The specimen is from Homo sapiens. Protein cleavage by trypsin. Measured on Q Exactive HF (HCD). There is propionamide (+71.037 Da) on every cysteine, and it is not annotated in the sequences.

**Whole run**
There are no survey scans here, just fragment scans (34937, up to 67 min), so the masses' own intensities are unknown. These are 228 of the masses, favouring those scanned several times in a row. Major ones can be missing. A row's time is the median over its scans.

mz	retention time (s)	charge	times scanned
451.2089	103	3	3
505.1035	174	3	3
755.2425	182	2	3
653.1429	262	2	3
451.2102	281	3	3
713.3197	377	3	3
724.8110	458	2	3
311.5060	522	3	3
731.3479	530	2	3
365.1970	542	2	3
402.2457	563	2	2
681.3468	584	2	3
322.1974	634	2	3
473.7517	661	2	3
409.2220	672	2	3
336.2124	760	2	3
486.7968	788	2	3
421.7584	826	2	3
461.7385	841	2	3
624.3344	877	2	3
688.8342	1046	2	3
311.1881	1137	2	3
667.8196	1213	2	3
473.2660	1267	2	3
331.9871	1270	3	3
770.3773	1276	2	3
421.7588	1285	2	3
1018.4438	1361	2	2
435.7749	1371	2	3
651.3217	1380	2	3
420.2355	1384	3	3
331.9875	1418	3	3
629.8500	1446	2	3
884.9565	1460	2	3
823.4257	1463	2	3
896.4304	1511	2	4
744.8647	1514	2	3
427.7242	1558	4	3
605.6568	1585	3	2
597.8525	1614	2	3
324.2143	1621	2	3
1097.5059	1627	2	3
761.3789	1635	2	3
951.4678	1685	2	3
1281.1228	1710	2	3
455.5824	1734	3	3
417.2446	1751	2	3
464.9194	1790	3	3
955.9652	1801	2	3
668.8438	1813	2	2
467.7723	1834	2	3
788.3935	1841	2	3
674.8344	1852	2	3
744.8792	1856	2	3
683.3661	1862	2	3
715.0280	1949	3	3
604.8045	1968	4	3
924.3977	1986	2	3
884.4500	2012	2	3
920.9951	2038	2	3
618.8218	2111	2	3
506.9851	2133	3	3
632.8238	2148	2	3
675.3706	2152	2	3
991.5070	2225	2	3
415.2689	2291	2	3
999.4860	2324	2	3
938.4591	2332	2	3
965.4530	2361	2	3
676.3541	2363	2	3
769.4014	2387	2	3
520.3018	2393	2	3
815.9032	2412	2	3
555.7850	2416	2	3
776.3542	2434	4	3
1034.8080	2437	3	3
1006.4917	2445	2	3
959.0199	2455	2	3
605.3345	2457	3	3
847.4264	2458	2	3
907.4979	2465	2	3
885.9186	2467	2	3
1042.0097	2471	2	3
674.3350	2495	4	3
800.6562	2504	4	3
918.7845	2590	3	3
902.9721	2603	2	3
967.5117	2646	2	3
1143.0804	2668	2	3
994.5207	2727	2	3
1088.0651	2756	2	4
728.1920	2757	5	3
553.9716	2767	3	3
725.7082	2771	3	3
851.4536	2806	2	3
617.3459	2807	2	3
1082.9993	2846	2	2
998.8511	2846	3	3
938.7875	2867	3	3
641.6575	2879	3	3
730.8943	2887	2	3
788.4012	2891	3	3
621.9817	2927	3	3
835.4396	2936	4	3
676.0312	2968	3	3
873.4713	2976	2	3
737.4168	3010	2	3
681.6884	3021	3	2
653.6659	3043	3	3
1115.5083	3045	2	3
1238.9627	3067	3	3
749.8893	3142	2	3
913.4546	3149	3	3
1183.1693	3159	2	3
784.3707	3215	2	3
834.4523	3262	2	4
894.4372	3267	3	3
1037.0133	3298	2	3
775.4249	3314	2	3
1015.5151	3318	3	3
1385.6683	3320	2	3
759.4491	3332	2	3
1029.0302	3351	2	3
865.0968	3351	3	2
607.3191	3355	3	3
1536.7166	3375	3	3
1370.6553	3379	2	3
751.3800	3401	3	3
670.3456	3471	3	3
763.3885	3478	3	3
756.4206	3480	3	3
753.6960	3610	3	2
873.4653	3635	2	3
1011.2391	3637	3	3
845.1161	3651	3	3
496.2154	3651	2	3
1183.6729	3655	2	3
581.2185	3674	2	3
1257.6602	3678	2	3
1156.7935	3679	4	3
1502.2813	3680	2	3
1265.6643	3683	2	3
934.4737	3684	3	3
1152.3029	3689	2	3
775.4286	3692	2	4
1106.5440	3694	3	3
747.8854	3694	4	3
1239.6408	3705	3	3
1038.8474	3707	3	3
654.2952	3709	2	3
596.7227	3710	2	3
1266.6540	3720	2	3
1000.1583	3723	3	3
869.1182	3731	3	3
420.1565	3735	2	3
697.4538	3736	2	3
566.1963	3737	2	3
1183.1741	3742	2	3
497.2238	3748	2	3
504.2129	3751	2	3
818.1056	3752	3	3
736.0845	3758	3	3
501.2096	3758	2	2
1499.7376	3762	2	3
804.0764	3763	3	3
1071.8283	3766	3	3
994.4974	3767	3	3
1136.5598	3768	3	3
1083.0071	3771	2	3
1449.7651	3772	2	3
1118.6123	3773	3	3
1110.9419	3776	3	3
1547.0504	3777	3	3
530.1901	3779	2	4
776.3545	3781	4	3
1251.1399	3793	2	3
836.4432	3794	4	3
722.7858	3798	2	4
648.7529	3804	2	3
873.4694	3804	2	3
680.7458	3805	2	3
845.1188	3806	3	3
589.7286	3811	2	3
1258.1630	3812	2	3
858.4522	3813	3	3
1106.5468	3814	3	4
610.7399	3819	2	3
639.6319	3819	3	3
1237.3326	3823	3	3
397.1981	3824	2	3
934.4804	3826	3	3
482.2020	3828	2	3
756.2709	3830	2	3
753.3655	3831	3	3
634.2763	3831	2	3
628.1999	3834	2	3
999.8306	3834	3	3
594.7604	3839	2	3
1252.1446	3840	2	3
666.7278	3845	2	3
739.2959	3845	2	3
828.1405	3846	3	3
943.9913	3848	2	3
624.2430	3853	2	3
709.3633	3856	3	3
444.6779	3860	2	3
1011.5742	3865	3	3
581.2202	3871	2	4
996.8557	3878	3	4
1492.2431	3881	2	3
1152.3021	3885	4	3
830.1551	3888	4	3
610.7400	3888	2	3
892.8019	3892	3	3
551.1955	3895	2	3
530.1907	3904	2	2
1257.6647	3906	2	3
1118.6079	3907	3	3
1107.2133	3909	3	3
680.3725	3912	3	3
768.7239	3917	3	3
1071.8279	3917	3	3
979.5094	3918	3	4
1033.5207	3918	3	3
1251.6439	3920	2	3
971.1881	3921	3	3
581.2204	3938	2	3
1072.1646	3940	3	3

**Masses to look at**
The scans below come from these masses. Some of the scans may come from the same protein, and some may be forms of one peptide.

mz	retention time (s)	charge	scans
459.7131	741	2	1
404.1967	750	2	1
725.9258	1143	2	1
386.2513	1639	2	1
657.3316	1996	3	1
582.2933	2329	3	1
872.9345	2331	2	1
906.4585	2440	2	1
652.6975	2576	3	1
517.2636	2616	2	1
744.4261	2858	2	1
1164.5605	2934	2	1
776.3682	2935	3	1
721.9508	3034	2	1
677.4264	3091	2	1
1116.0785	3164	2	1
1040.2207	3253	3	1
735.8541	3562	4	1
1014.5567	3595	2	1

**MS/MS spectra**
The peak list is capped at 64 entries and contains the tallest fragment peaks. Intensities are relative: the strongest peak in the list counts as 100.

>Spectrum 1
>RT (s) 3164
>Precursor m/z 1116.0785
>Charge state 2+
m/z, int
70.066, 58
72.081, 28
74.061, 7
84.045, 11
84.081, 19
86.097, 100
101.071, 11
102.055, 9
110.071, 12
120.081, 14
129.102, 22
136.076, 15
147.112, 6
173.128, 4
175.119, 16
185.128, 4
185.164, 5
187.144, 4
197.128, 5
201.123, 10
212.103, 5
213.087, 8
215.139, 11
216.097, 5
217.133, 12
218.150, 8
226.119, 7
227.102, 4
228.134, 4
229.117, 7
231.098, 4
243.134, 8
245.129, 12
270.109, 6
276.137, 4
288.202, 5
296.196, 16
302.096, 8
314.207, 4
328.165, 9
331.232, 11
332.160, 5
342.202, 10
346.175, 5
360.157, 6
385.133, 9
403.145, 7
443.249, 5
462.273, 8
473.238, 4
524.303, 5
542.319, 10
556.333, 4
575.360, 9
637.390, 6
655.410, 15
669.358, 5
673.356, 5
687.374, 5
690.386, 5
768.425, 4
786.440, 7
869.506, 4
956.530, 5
Labelled peaks:
175.119	y1
288.202	y2
869.506	y7
956.530	y8
302.096	b3
403.145	b4
385.133	b4-H2O
70.066	immonium P
74.061	immonium T
84.045	immonium E-H2O
84.081	immonium K-NH3
86.097	immonium L/I
102.055	immonium E
Proposed sequence: DGETLEELM[Oxidation]KLSPEELLLR, probability 90%
Source protein: Plastin-3 (PLS3, P13797)

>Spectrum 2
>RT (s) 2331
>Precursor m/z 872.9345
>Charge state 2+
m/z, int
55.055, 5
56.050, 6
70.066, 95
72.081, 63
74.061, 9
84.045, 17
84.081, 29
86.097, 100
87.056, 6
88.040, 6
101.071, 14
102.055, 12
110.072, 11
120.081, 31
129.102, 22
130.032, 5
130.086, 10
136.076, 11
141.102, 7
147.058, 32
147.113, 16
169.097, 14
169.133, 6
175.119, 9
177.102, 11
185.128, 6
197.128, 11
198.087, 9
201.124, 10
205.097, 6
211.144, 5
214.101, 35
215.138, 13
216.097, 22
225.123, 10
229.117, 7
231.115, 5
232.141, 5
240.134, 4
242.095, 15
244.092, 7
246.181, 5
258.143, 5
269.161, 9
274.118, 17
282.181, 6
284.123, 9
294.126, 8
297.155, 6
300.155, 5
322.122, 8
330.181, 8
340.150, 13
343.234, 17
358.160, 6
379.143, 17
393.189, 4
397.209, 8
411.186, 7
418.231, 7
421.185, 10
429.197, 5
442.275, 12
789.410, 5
Labelled peaks:
147.113	y1
246.181	y2
343.234	y3
205.097	b2
379.143	b3
129.102	y1-H2O
130.086	y1-NH3
177.102	a2
169.133	int PV-CO
197.128	int PV
215.138	int IT
240.134	int KE-H2O
258.143	int KE
294.126	int FC-CO
322.122	int FC
70.066	immonium P
72.081	immonium V
74.061	immonium T
84.045	immonium E-H2O
84.081	immonium K-NH3
86.097	immonium L/I
102.055	immonium E
120.081	immonium F
Proposed sequence: GFCFITFKEEEPVK, probability 90%
Source protein: Heterogeneous nuclear ribonucleoprotein D0 (HNRNPD, Q14103)

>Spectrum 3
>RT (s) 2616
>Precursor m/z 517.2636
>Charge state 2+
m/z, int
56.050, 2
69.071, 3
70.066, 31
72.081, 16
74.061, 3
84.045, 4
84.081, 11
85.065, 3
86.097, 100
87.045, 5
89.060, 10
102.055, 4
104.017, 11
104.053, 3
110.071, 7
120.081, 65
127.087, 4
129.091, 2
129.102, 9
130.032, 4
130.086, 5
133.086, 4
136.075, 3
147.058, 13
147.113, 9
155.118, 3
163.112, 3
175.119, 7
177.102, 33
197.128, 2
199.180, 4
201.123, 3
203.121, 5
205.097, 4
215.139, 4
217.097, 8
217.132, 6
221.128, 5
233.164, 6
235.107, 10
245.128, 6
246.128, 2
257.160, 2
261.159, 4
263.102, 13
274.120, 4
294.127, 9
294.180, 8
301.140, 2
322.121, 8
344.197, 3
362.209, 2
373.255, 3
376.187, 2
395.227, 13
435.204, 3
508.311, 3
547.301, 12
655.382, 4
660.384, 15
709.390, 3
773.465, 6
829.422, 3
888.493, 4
Labelled peaks:
147.113	y1
294.180	y2
395.227	y3
508.311	y4
655.382	y5
829.422	y6
205.097	b2
129.102	y1-H2O
130.086	y1-NH3
177.102	a2
197.128	int IT-H2O
215.139	int IT
233.164	int FI-CO
261.159	int FI
294.127	int FC-CO
322.121	int FC
344.197	int FIT-H2O
362.209	int FIT
435.204	int CFI
74.061	immonium T
84.081	immonium K-NH3
86.097	immonium L/I
120.081	immonium F
Proposed sequence: GFCFITFK, probability 99%
Source protein: Heterogeneous nuclear ribonucleoprotein D0 (HNRNPD, Q14103)

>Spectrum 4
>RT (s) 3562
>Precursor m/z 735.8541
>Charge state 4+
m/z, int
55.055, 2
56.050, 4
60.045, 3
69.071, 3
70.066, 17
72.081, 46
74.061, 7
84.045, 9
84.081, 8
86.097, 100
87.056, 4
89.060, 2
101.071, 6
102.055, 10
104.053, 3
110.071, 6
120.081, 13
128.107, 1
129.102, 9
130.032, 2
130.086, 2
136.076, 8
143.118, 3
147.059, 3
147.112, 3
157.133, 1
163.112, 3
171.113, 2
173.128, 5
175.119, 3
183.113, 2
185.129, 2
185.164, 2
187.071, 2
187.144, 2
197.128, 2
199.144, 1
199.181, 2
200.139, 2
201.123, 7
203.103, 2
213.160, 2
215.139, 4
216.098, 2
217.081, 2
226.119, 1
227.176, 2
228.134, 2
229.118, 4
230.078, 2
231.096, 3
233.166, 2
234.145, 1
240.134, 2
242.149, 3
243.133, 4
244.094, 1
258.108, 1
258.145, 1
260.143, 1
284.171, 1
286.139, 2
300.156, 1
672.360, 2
Labelled peaks: none
Proposed sequence: unknown

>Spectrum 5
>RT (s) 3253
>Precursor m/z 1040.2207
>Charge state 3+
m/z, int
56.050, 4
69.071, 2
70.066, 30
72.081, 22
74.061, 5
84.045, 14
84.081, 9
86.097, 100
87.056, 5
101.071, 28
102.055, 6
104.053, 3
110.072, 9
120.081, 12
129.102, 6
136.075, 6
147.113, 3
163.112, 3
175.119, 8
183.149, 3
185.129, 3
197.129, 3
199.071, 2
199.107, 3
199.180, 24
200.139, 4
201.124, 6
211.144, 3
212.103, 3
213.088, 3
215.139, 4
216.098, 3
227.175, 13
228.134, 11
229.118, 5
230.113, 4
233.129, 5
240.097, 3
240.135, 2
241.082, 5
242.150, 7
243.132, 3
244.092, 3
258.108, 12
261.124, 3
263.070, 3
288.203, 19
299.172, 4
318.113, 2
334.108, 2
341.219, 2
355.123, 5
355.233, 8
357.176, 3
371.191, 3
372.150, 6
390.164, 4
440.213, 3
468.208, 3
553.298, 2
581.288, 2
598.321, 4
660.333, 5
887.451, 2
Labelled peaks:
175.119	y1
288.203	y2
660.333	y6
887.451	y8
227.175	b2
355.233	b3
598.321	b5
581.288	b5-NH3
199.180	a2
185.129	int LA
200.139	int NL-CO
201.124	int DL-CO
212.103	int ASA-H2O
216.098	int EN-CO
228.134	int NL
229.118	int DL
230.113	int ASA
240.097	int QE-H2O
242.150	int IQ
244.092	int EN
258.108	int QE
299.172	int NLA
341.219	int LNL
357.176	int ENL
371.191	int IQE
372.150	int QEN
72.081	immonium V
84.045	immonium E-H2O
86.097	immonium L/I
87.056	immonium N
101.071	immonium Q
102.055	immonium E
110.072	immonium H
Proposed sequence: IIQENLNLALNSASAIGCHVVNIGAEDLR, probability 75%
Source protein: Plastin-3 (PLS3, P13797), if the peptide is right

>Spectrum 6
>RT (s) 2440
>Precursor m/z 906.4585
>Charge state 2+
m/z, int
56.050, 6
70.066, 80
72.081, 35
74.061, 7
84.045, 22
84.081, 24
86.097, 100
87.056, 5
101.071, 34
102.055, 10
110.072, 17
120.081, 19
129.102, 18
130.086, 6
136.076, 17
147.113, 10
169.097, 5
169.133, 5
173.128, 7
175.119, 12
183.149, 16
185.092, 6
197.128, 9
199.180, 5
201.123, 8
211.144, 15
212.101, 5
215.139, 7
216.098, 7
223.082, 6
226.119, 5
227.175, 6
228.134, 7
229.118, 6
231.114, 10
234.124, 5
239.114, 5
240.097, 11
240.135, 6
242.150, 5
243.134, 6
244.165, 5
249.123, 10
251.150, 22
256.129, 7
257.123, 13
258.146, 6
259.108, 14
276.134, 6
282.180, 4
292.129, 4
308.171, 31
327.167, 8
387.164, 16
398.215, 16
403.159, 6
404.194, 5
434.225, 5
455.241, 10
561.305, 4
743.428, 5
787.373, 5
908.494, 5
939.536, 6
Labelled peaks: none
Proposed sequence: not identified

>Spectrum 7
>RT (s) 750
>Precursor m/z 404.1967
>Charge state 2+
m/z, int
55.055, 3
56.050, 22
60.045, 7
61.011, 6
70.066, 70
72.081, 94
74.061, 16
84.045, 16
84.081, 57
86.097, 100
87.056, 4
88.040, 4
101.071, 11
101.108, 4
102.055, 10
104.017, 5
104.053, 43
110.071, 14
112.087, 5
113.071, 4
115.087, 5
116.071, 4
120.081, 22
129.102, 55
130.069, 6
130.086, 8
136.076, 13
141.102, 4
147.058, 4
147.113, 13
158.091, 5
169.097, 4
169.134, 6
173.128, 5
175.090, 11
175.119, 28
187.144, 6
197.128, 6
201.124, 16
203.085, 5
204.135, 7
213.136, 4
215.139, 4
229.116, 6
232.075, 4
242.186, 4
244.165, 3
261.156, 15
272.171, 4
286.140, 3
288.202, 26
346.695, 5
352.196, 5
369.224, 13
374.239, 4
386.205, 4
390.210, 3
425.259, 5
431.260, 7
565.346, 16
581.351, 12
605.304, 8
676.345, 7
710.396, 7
Labelled peaks:
147.113	y1
204.135	y2
261.156	y3
374.239	y4
431.260	y5
605.304	y6
676.345	y7
203.085	b2
129.102	y1-H2O
130.086	y1-NH3
175.090	a2
84.081	immonium K-NH3
86.097	immonium L/I
101.108	immonium K
104.053	immonium M
Proposed sequence: MACGLGGK, probability 99%
Source protein: Importin-5 (IPO5, O00410)

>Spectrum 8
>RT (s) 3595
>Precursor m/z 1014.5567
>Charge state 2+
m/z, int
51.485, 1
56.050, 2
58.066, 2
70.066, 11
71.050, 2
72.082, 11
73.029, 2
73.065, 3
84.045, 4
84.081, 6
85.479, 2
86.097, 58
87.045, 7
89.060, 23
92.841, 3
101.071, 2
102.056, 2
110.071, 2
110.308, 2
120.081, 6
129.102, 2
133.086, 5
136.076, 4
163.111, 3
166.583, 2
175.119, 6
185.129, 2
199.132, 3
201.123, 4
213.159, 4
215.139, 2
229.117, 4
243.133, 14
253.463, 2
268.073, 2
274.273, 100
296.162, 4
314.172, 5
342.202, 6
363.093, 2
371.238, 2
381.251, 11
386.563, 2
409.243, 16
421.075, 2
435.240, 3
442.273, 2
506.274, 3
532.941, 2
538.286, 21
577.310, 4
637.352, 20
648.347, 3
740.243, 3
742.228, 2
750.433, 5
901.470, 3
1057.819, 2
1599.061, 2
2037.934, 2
Labelled peaks:
175.119	y1
435.240	y3
506.274	y4
577.310	y5
648.347	y6
296.162	b3
409.243	b4
538.286	b5
637.352	b6
750.433	b7
371.238	y3-CH4SO
442.273	y4-CH4SO
901.470	y9-CH4SO
84.045	a1
381.251	a4
314.172	int ALE
342.202	int LEV
72.082	immonium V
86.097	immonium L/I
101.071	immonium Q
102.056	immonium E
Proposed sequence: [Gln->pyro-Glu]-QLALEVIVTLSETAAAM[Oxidation]LR, probability 99%
Source protein: Importin-5 (IPO5, O00410)

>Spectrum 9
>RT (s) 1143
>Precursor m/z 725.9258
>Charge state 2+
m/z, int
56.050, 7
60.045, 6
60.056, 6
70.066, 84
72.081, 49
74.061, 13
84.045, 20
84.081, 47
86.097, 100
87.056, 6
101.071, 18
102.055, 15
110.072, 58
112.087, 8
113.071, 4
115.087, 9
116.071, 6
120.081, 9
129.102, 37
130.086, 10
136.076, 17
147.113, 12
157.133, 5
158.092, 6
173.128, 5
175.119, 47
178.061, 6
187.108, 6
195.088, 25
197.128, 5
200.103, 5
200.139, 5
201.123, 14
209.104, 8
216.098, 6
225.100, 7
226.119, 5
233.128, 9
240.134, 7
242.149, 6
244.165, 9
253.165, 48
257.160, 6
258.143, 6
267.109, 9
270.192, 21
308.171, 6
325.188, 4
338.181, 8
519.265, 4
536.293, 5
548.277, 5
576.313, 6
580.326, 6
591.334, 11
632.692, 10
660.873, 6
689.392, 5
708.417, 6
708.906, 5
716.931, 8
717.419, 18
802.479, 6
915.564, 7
Labelled peaks:
175.119	y1
576.313	y5
689.392	y6
802.479	y7
915.564	y8
591.334	y10++
270.192	b2
536.293	b4
158.092	y1-NH3
257.160	y2-NH3
660.873	y11-NH3++
253.165	b2-NH3
519.265	b4-NH3
580.326	b10-H2O++
716.931	precursor-H2O++
717.419	precursor-NH3++
173.128	int LS-CO
187.108	int SV
201.123	int LS
216.098	int SQ
267.109	int HE
60.045	immonium S
72.081	immonium V
84.045	immonium E-H2O
86.097	immonium L/I
101.071	immonium Q
102.055	immonium E
110.072	immonium H
112.087	immonium R-NH3
Proposed sequence: LRHEILLSQSVR, probability 99%
Source protein: Delta-1-pyrroline-5-carboxylate synthase (ALDH18A1, P54886)

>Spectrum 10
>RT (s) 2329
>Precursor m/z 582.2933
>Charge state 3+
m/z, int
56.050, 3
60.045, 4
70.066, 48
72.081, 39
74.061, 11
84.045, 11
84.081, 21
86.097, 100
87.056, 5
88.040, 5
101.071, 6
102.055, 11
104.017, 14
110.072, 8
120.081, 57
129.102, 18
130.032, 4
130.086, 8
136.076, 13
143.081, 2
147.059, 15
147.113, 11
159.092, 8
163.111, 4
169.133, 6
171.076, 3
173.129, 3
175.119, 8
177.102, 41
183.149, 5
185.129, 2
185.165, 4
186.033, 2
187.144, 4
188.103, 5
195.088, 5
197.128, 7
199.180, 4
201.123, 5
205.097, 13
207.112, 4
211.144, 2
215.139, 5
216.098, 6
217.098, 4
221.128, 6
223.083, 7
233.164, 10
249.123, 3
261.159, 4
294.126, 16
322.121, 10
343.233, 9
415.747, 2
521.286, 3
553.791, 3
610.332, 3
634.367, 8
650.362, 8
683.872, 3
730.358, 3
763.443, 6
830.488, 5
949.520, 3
The same neutral mass as scan 2, at another charge and at about the same time. Recurring here: scan 2's b2, y1 and y3.
Labelled peaks:
147.113	y1
74.061	y1++
343.233	y3
730.358	y6
553.791	y9++
610.332	y10++
683.872	y11++
205.097	b2
129.102	y1-H2O
130.086	y1-NH3
177.102	a2
169.133	int PV-CO
187.144	int IT-CO
197.128	int PV
215.139	int IT
221.128	int TF-CO
233.164	int FI-CO
249.123	int TF
261.159	int FI
294.126	int FC-CO
322.121	int FC
70.066	immonium P
72.081	immonium V
84.045	immonium E-H2O
84.081	immonium K-NH3
86.097	immonium L/I
102.055	immonium E
120.081	immonium F
Proposed sequence: GFCFITFKEEEPVK, probability 99%
Source protein: Heterogeneous nuclear ribonucleoprotein D0 (HNRNPD, Q14103)

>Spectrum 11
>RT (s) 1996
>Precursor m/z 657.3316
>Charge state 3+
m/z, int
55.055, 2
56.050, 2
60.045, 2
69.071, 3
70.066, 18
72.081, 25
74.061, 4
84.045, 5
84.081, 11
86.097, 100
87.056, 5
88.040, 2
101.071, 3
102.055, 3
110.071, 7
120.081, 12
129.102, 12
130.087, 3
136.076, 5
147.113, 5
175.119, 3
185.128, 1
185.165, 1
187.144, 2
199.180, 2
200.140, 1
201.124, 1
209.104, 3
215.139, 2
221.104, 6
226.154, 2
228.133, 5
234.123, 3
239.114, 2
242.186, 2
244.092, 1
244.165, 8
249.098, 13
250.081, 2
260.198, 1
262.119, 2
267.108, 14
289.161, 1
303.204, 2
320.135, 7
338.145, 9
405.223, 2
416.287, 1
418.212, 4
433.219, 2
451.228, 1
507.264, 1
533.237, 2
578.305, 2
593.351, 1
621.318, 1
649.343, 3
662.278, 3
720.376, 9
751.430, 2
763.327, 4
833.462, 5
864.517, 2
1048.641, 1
Labelled peaks:
147.113	y1
74.061	y1++
244.165	y2
418.212	y3
533.237	y4
662.278	y5
763.327	y6
228.133	b2
507.264	b5
578.305	b6
649.343	b7
720.376	b8
833.462	b9
129.102	y1-H2O
130.087	y1-NH3
226.154	y2-H2O
200.140	a2
185.128	int AL
209.104	int AH
234.123	int NF-CO
262.119	int NF
70.066	immonium P
72.081	immonium V
84.045	immonium E-H2O
84.081	immonium K-NH3
86.097	immonium L/I
87.056	immonium N
88.040	immonium D
101.071	immonium Q
102.055	immonium E
110.071	immonium H
120.081	immonium F
Proposed sequence: VQAHAAAALINFTEDCPK, probability 99%
Source protein: Importin-5 (IPO5, O00410)
Probable co-eluting peptide: EHALLAYTLGVK (2+), giving b2 267.108, y3 303.204, b3 338.145, y4 416.287, b4 451.228, y7 751.430, y8 864.517, y10 1048.641

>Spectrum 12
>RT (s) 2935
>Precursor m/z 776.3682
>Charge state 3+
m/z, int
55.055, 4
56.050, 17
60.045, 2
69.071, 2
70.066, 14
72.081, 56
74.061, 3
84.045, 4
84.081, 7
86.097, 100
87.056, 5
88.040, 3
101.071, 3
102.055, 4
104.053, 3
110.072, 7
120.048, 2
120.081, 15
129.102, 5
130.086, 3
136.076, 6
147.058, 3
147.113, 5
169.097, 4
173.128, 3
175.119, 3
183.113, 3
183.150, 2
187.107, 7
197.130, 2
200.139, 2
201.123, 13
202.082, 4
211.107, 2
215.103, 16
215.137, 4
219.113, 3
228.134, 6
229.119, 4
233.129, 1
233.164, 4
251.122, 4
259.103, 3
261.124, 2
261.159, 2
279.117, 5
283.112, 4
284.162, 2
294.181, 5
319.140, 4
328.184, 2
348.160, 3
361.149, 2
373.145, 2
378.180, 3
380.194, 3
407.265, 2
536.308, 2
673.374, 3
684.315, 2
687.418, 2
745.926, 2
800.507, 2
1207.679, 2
Labelled peaks:
147.113	y1
74.061	y1++
294.181	y2
407.265	y3
536.308	y4
673.374	y5
684.315	y10++
215.103	b2
328.184	b3
129.102	y1-H2O
130.086	y1-NH3
187.107	a2
200.139	int LN-CO
201.123	int DL-CO
202.082	int NS
228.134	int LN
229.119	int DL
233.164	int FI-CO
259.103	int SNG
261.159	int FI
319.140	int NGF
373.145	int NSNG
380.194	int ELH
60.045	immonium S
72.081	immonium V
84.045	immonium E-H2O
84.081	immonium K-NH3
86.097	immonium L/I
87.056	immonium N
88.040	immonium D
102.055	immonium E
110.072	immonium H
120.081	immonium F
136.076	immonium Y
Proposed sequence: VDLNSNGFICDYELHELFK, probability 90%
Source protein: Plastin-3 (PLS3, P13797)

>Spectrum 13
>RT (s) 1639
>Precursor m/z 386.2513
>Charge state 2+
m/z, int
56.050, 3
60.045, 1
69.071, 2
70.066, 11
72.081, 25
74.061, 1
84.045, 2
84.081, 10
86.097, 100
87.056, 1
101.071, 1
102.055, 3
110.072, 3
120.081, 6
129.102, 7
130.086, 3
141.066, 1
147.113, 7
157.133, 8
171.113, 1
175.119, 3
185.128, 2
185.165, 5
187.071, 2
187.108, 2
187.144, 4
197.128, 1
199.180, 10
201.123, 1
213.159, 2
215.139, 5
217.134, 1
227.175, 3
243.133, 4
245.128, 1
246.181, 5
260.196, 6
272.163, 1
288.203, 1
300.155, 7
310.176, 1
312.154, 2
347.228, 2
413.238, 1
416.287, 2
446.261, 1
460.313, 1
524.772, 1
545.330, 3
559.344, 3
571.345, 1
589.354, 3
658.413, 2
Labelled peaks:
147.113	y1
246.181	y2
416.287	y4
545.330	y5
658.413	y6
227.175	b2
413.238	b4
129.102	y1-H2O
130.086	y1-NH3
199.180	a2
171.113	int GI
185.165	int IV-CO
187.071	int EG
213.159	int IV
215.139	int LE-CO
243.133	int LE
300.155	int LEG
72.081	immonium V
84.045	immonium E-H2O
84.081	immonium K-NH3
86.097	immonium L/I
102.055	immonium E
Proposed sequence: LLEGIVK, probability 95%
Source protein: Nucleoporin NUP42 (NUP42, O15504)

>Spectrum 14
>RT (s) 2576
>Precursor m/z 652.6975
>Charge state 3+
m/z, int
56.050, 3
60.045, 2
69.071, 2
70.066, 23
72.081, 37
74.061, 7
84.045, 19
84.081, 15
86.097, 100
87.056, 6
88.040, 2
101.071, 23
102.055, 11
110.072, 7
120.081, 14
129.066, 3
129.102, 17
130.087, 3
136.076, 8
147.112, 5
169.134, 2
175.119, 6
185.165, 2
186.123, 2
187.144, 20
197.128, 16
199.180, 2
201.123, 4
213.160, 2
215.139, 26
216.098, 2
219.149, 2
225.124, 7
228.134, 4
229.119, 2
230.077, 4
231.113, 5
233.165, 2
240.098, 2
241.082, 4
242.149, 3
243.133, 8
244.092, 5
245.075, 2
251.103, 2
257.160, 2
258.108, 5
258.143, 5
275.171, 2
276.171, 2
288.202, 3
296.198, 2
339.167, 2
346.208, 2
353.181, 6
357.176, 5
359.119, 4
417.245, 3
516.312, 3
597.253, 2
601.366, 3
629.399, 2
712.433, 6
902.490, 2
Labelled peaks:
147.112	y1
74.061	y1++
275.171	y2
346.208	y3
417.245	y4
516.312	y5
712.433	y7
243.133	b2
129.102	y1-H2O
130.087	y1-NH3
257.160	y2-H2O
258.143	y2-NH3
225.124	b2-H2O
353.181	b3-H2O
102.055	a1
215.139	a2
169.134	int PV-CO
197.128	int PV
216.098	int NE-CO
228.134	int LN
240.098	int QE-H2O
242.149	int LQ
244.092	int NE
258.108	int QE
276.171	int FK
296.198	int PVV
339.167	int ELN-H2O
357.176	int ELN
70.066	immonium P
72.081	immonium V
84.045	immonium E-H2O
84.081	immonium K-NH3
86.097	immonium L/I
87.056	immonium N
101.071	immonium Q
120.081	immonium F
Proposed sequence: ELQELNELFKPVVAAQK, probability 90%
Source protein: Zinc finger CCCH domain-containing protein 15 (ZC3H15, Q8WU90)

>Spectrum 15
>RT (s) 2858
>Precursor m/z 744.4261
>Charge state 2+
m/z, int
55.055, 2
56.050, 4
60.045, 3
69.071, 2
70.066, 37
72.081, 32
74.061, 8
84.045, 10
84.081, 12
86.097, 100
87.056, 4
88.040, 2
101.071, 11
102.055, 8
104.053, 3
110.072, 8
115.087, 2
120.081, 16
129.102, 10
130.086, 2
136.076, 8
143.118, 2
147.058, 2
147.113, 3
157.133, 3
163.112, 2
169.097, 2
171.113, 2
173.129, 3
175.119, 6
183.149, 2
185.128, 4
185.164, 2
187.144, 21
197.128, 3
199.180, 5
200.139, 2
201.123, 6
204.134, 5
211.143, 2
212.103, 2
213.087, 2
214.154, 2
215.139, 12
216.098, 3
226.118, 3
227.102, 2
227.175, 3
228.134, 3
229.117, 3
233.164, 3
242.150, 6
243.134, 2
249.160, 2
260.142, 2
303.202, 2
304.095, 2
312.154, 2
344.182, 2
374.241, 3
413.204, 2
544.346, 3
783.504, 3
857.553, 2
Labelled peaks:
147.113	y1
204.134	y2
303.202	y3
374.241	y4
544.346	y6
857.553	y9
215.139	b2
344.182	b3
129.102	y1-H2O
130.086	y1-NH3
197.128	b2-H2O
74.061	a1
187.144	a2
143.118	int IG-CO
157.133	int LA-CO
171.113	int IG
173.129	int IS-CO
185.128	int LA
199.180	int LI-CO
201.123	int IS
227.175	int LI
228.134	int AVG
242.150	int GLA
243.134	int IE
304.095	int EC
60.045	immonium S
72.081	immonium V
84.045	immonium E-H2O
84.081	immonium K-NH3
86.097	immonium L/I
102.055	immonium E
Proposed sequence: TIECISLIGLAVGK, probability 99%
Source protein: Importin-5 (IPO5, O00410)

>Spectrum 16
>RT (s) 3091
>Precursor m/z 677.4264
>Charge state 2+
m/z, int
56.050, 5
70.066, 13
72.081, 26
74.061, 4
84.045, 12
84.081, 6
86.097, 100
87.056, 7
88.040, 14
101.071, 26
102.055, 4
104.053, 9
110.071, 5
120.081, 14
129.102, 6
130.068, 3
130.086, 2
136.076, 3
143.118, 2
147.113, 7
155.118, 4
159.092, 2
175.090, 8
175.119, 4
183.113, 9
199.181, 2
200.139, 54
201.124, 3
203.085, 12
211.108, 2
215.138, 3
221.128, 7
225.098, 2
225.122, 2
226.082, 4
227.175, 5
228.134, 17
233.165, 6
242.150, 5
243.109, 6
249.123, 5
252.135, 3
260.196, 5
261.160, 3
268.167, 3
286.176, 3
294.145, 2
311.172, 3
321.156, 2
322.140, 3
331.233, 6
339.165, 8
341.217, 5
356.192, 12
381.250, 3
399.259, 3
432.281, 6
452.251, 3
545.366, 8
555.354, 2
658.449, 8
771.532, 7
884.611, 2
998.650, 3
Labelled peaks:
147.113	y1
260.196	y2
331.233	y3
432.281	y4
545.366	y5
658.449	y6
771.532	y7
884.611	y8
998.650	y9
228.134	b2
356.192	b3
129.102	y1-H2O
130.086	y1-NH3
555.354	y10-NH3++
211.108	b2-NH3
339.165	b3-NH3
87.056	a1
200.139	a2
199.181	int LL-CO
215.138	int LT
227.175	int LL
242.150	int LQ
243.109	int QN
268.167	int LTA-H2O
286.176	int LTA
341.217	int NLL
399.259	int ILTA
74.061	immonium T
84.045	immonium Q-NH3
84.081	immonium K-NH3
86.097	immonium L/I
101.071	immonium Q
Proposed sequence: NLQNLLILTAIK, probability 99%
Source protein: Clathrin heavy chain 1 (CLTC, Q00610) (or a close relative)

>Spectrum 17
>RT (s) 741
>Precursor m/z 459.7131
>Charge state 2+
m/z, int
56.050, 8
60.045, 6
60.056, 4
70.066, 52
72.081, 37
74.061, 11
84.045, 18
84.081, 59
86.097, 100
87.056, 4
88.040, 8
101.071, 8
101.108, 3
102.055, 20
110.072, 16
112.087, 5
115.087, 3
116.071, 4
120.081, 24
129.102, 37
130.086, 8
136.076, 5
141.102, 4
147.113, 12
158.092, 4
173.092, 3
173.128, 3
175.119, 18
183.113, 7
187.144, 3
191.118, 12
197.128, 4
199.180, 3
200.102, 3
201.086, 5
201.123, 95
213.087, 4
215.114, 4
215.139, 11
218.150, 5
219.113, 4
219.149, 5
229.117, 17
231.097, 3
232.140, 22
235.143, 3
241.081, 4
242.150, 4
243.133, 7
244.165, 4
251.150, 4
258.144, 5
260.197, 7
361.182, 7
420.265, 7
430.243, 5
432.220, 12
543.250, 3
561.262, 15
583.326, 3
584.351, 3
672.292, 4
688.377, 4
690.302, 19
Labelled peaks:
175.119	y1
232.140	y2
361.182	y3
432.220	y4
561.262	y5
690.302	y6
229.117	b2
158.092	y1-NH3
215.114	y2-NH3
543.250	y5-H2O
672.292	y6-H2O
88.040	a1
201.123	a2
173.092	int EA-CO
201.086	int EA
215.139	int LE-CO
243.133	int LE
84.045	immonium E-H2O
86.097	immonium L/I
102.055	immonium E
112.087	immonium R-NH3
Proposed sequence: DLEEAEGR, probability 95%
Source protein: Delta-1-pyrroline-5-carboxylate synthase (ALDH18A1, P54886)

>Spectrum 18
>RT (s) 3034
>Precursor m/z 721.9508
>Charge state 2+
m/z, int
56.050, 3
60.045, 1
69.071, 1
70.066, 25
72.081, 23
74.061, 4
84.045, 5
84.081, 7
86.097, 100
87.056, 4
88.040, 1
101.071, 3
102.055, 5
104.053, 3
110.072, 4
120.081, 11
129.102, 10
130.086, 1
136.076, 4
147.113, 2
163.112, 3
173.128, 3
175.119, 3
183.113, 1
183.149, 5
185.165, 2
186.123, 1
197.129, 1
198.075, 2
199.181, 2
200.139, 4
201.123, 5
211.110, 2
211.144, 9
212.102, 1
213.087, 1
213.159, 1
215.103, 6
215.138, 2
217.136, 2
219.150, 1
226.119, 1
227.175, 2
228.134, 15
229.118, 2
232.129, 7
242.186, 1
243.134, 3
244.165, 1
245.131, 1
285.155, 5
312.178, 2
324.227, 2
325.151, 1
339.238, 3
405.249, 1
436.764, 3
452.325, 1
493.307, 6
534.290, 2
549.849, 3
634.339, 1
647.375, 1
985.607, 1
Labelled peaks:
232.129	y2
211.144	b2
324.227	b3
452.325	b4
985.607	b9
493.307	b9++
549.849	b10++
215.103	y2-NH3
183.149	a2
199.181	int LL-CO
200.139	int LN-CO
215.138	int LE-CO
227.175	int LL
228.134	int LN
242.186	int LK
243.134	int LE
339.238	int PLK
405.249	int PPPL
534.290	int PPPLE
647.375	int PPPLEL
70.066	immonium P
72.081	immonium V
84.045	immonium E-H2O
84.081	immonium K-NH3
86.097	immonium L/I
87.056	immonium N
102.055	immonium E
Proposed sequence: IPLKPPPLELLNV, probability 95%
Source protein: Nucleoporin NUP42 (NUP42, O15504)

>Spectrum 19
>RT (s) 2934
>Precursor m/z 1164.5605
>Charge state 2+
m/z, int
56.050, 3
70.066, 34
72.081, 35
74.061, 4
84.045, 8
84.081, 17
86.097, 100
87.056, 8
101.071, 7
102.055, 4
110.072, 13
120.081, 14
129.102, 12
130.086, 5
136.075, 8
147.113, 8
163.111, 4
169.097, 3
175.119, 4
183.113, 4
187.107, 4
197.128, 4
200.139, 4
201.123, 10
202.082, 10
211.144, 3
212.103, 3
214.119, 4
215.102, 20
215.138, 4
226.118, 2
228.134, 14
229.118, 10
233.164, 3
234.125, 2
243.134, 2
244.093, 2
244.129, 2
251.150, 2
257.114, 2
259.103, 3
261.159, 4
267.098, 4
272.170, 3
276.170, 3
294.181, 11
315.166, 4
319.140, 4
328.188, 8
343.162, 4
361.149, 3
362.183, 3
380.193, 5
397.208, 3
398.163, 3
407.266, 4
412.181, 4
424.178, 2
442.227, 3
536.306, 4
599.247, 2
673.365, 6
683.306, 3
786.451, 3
Labelled peaks:
147.113	y1
294.181	y2
407.266	y3
536.306	y4
673.365	y5
786.451	y6
215.102	b2
328.188	b3
442.227	b4
129.102	y1-H2O
130.086	y1-NH3
276.170	y2-H2O
683.306	b7-NH3
187.107	a2
200.139	int LN-CO
201.123	int DL-CO
202.082	int NS
215.138	int EL-CO
228.134	int LN
229.118	int DL
233.164	int FI-CO
243.134	int EL
251.150	int LH
259.103	int SNG
261.159	int FI
315.166	int LNS
319.140	int NGF
343.162	int DLN
362.183	int ELH-H2O
380.193	int ELH
72.081	immonium V
84.045	immonium E-H2O
84.081	immonium K-NH3
86.097	immonium L/I
87.056	immonium N
102.055	immonium E
110.072	immonium H
120.081	immonium F
136.075	immonium Y
Proposed sequence: VDLNSNGFICDYELHELFK with an M+1 precursor, probability 90% / VDLNSN[Deamidated]GFICDYELHELFK, probability 5%
Source protein: Plastin-3 (PLS3, P13797)

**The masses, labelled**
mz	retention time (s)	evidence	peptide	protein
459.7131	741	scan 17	DLEEAEGR	ALDH18A1
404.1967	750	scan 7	MACGLGGK	IPO5
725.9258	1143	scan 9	LRHEILLSQSVR	ALDH18A1
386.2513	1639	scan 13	LLEGIVK	NUP42
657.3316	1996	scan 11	VQAHAAAALINFTEDCPK	IPO5
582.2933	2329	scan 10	GFCFITFKEEEPVK	HNRNPD
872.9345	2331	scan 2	GFCFITFKEEEPVK	HNRNPD
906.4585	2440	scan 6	no label	-
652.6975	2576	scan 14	ELQELNELFKPVVAAQK	ZC3H15
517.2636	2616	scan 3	GFCFITFK	HNRNPD
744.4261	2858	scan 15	TIECISLIGLAVGK	IPO5
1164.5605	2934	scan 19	VDLNSNGFICDYELHELFK with an M+1 precursor	PLS3
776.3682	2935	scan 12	VDLNSNGFICDYELHELFK	PLS3
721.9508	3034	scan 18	IPLKPPPLELLNV	NUP42
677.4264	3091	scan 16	NLQNLLILTAIK	CLTC (or a close relative)
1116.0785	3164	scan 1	DGETLEELM[Oxidation]KLSPEELLLR	PLS3
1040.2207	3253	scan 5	IIQENLNLALNSASAIGCHVVNIGAEDLR (uncertain)	PLS3, if the peptide is right
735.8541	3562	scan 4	no label	-
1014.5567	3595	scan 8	[Gln->pyro-Glu]-QLALEVIVTLSETAAAM[Oxidation]LR	IPO5

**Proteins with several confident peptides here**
- Scans 1, 12 and 19: 2 peptides of Plastin-3 (PLS3, P13797). These scans cover residues 24-42 and 257-275 of its 630 residues. Scan 5 may belong here too.
- Scans 2, 3 and 10: 2 peptides of Heterogeneous nuclear ribonucleoprotein D0 (HNRNPD, Q14103). These scans cover residues 224-237 of its 355 residues.
- Scans 7, 8, 11 and 15: 4 peptides of Importin-5 (IPO5, O00410). These scans cover residues 277-295, 346-353, 458-475 and 557-570 of its 1097 residues.
- Scans 9 and 17: 2 peptides of Delta-1-pyrroline-5-carboxylate synthase (ALDH18A1, P54886). These scans cover residues 127-138 and 410-417 of its 795 residues.
- Scans 13 and 18: 2 peptides of Nucleoporin NUP42 (NUP42, O15504). These scans cover residues 116-122 and 411-423 of its 423 residues.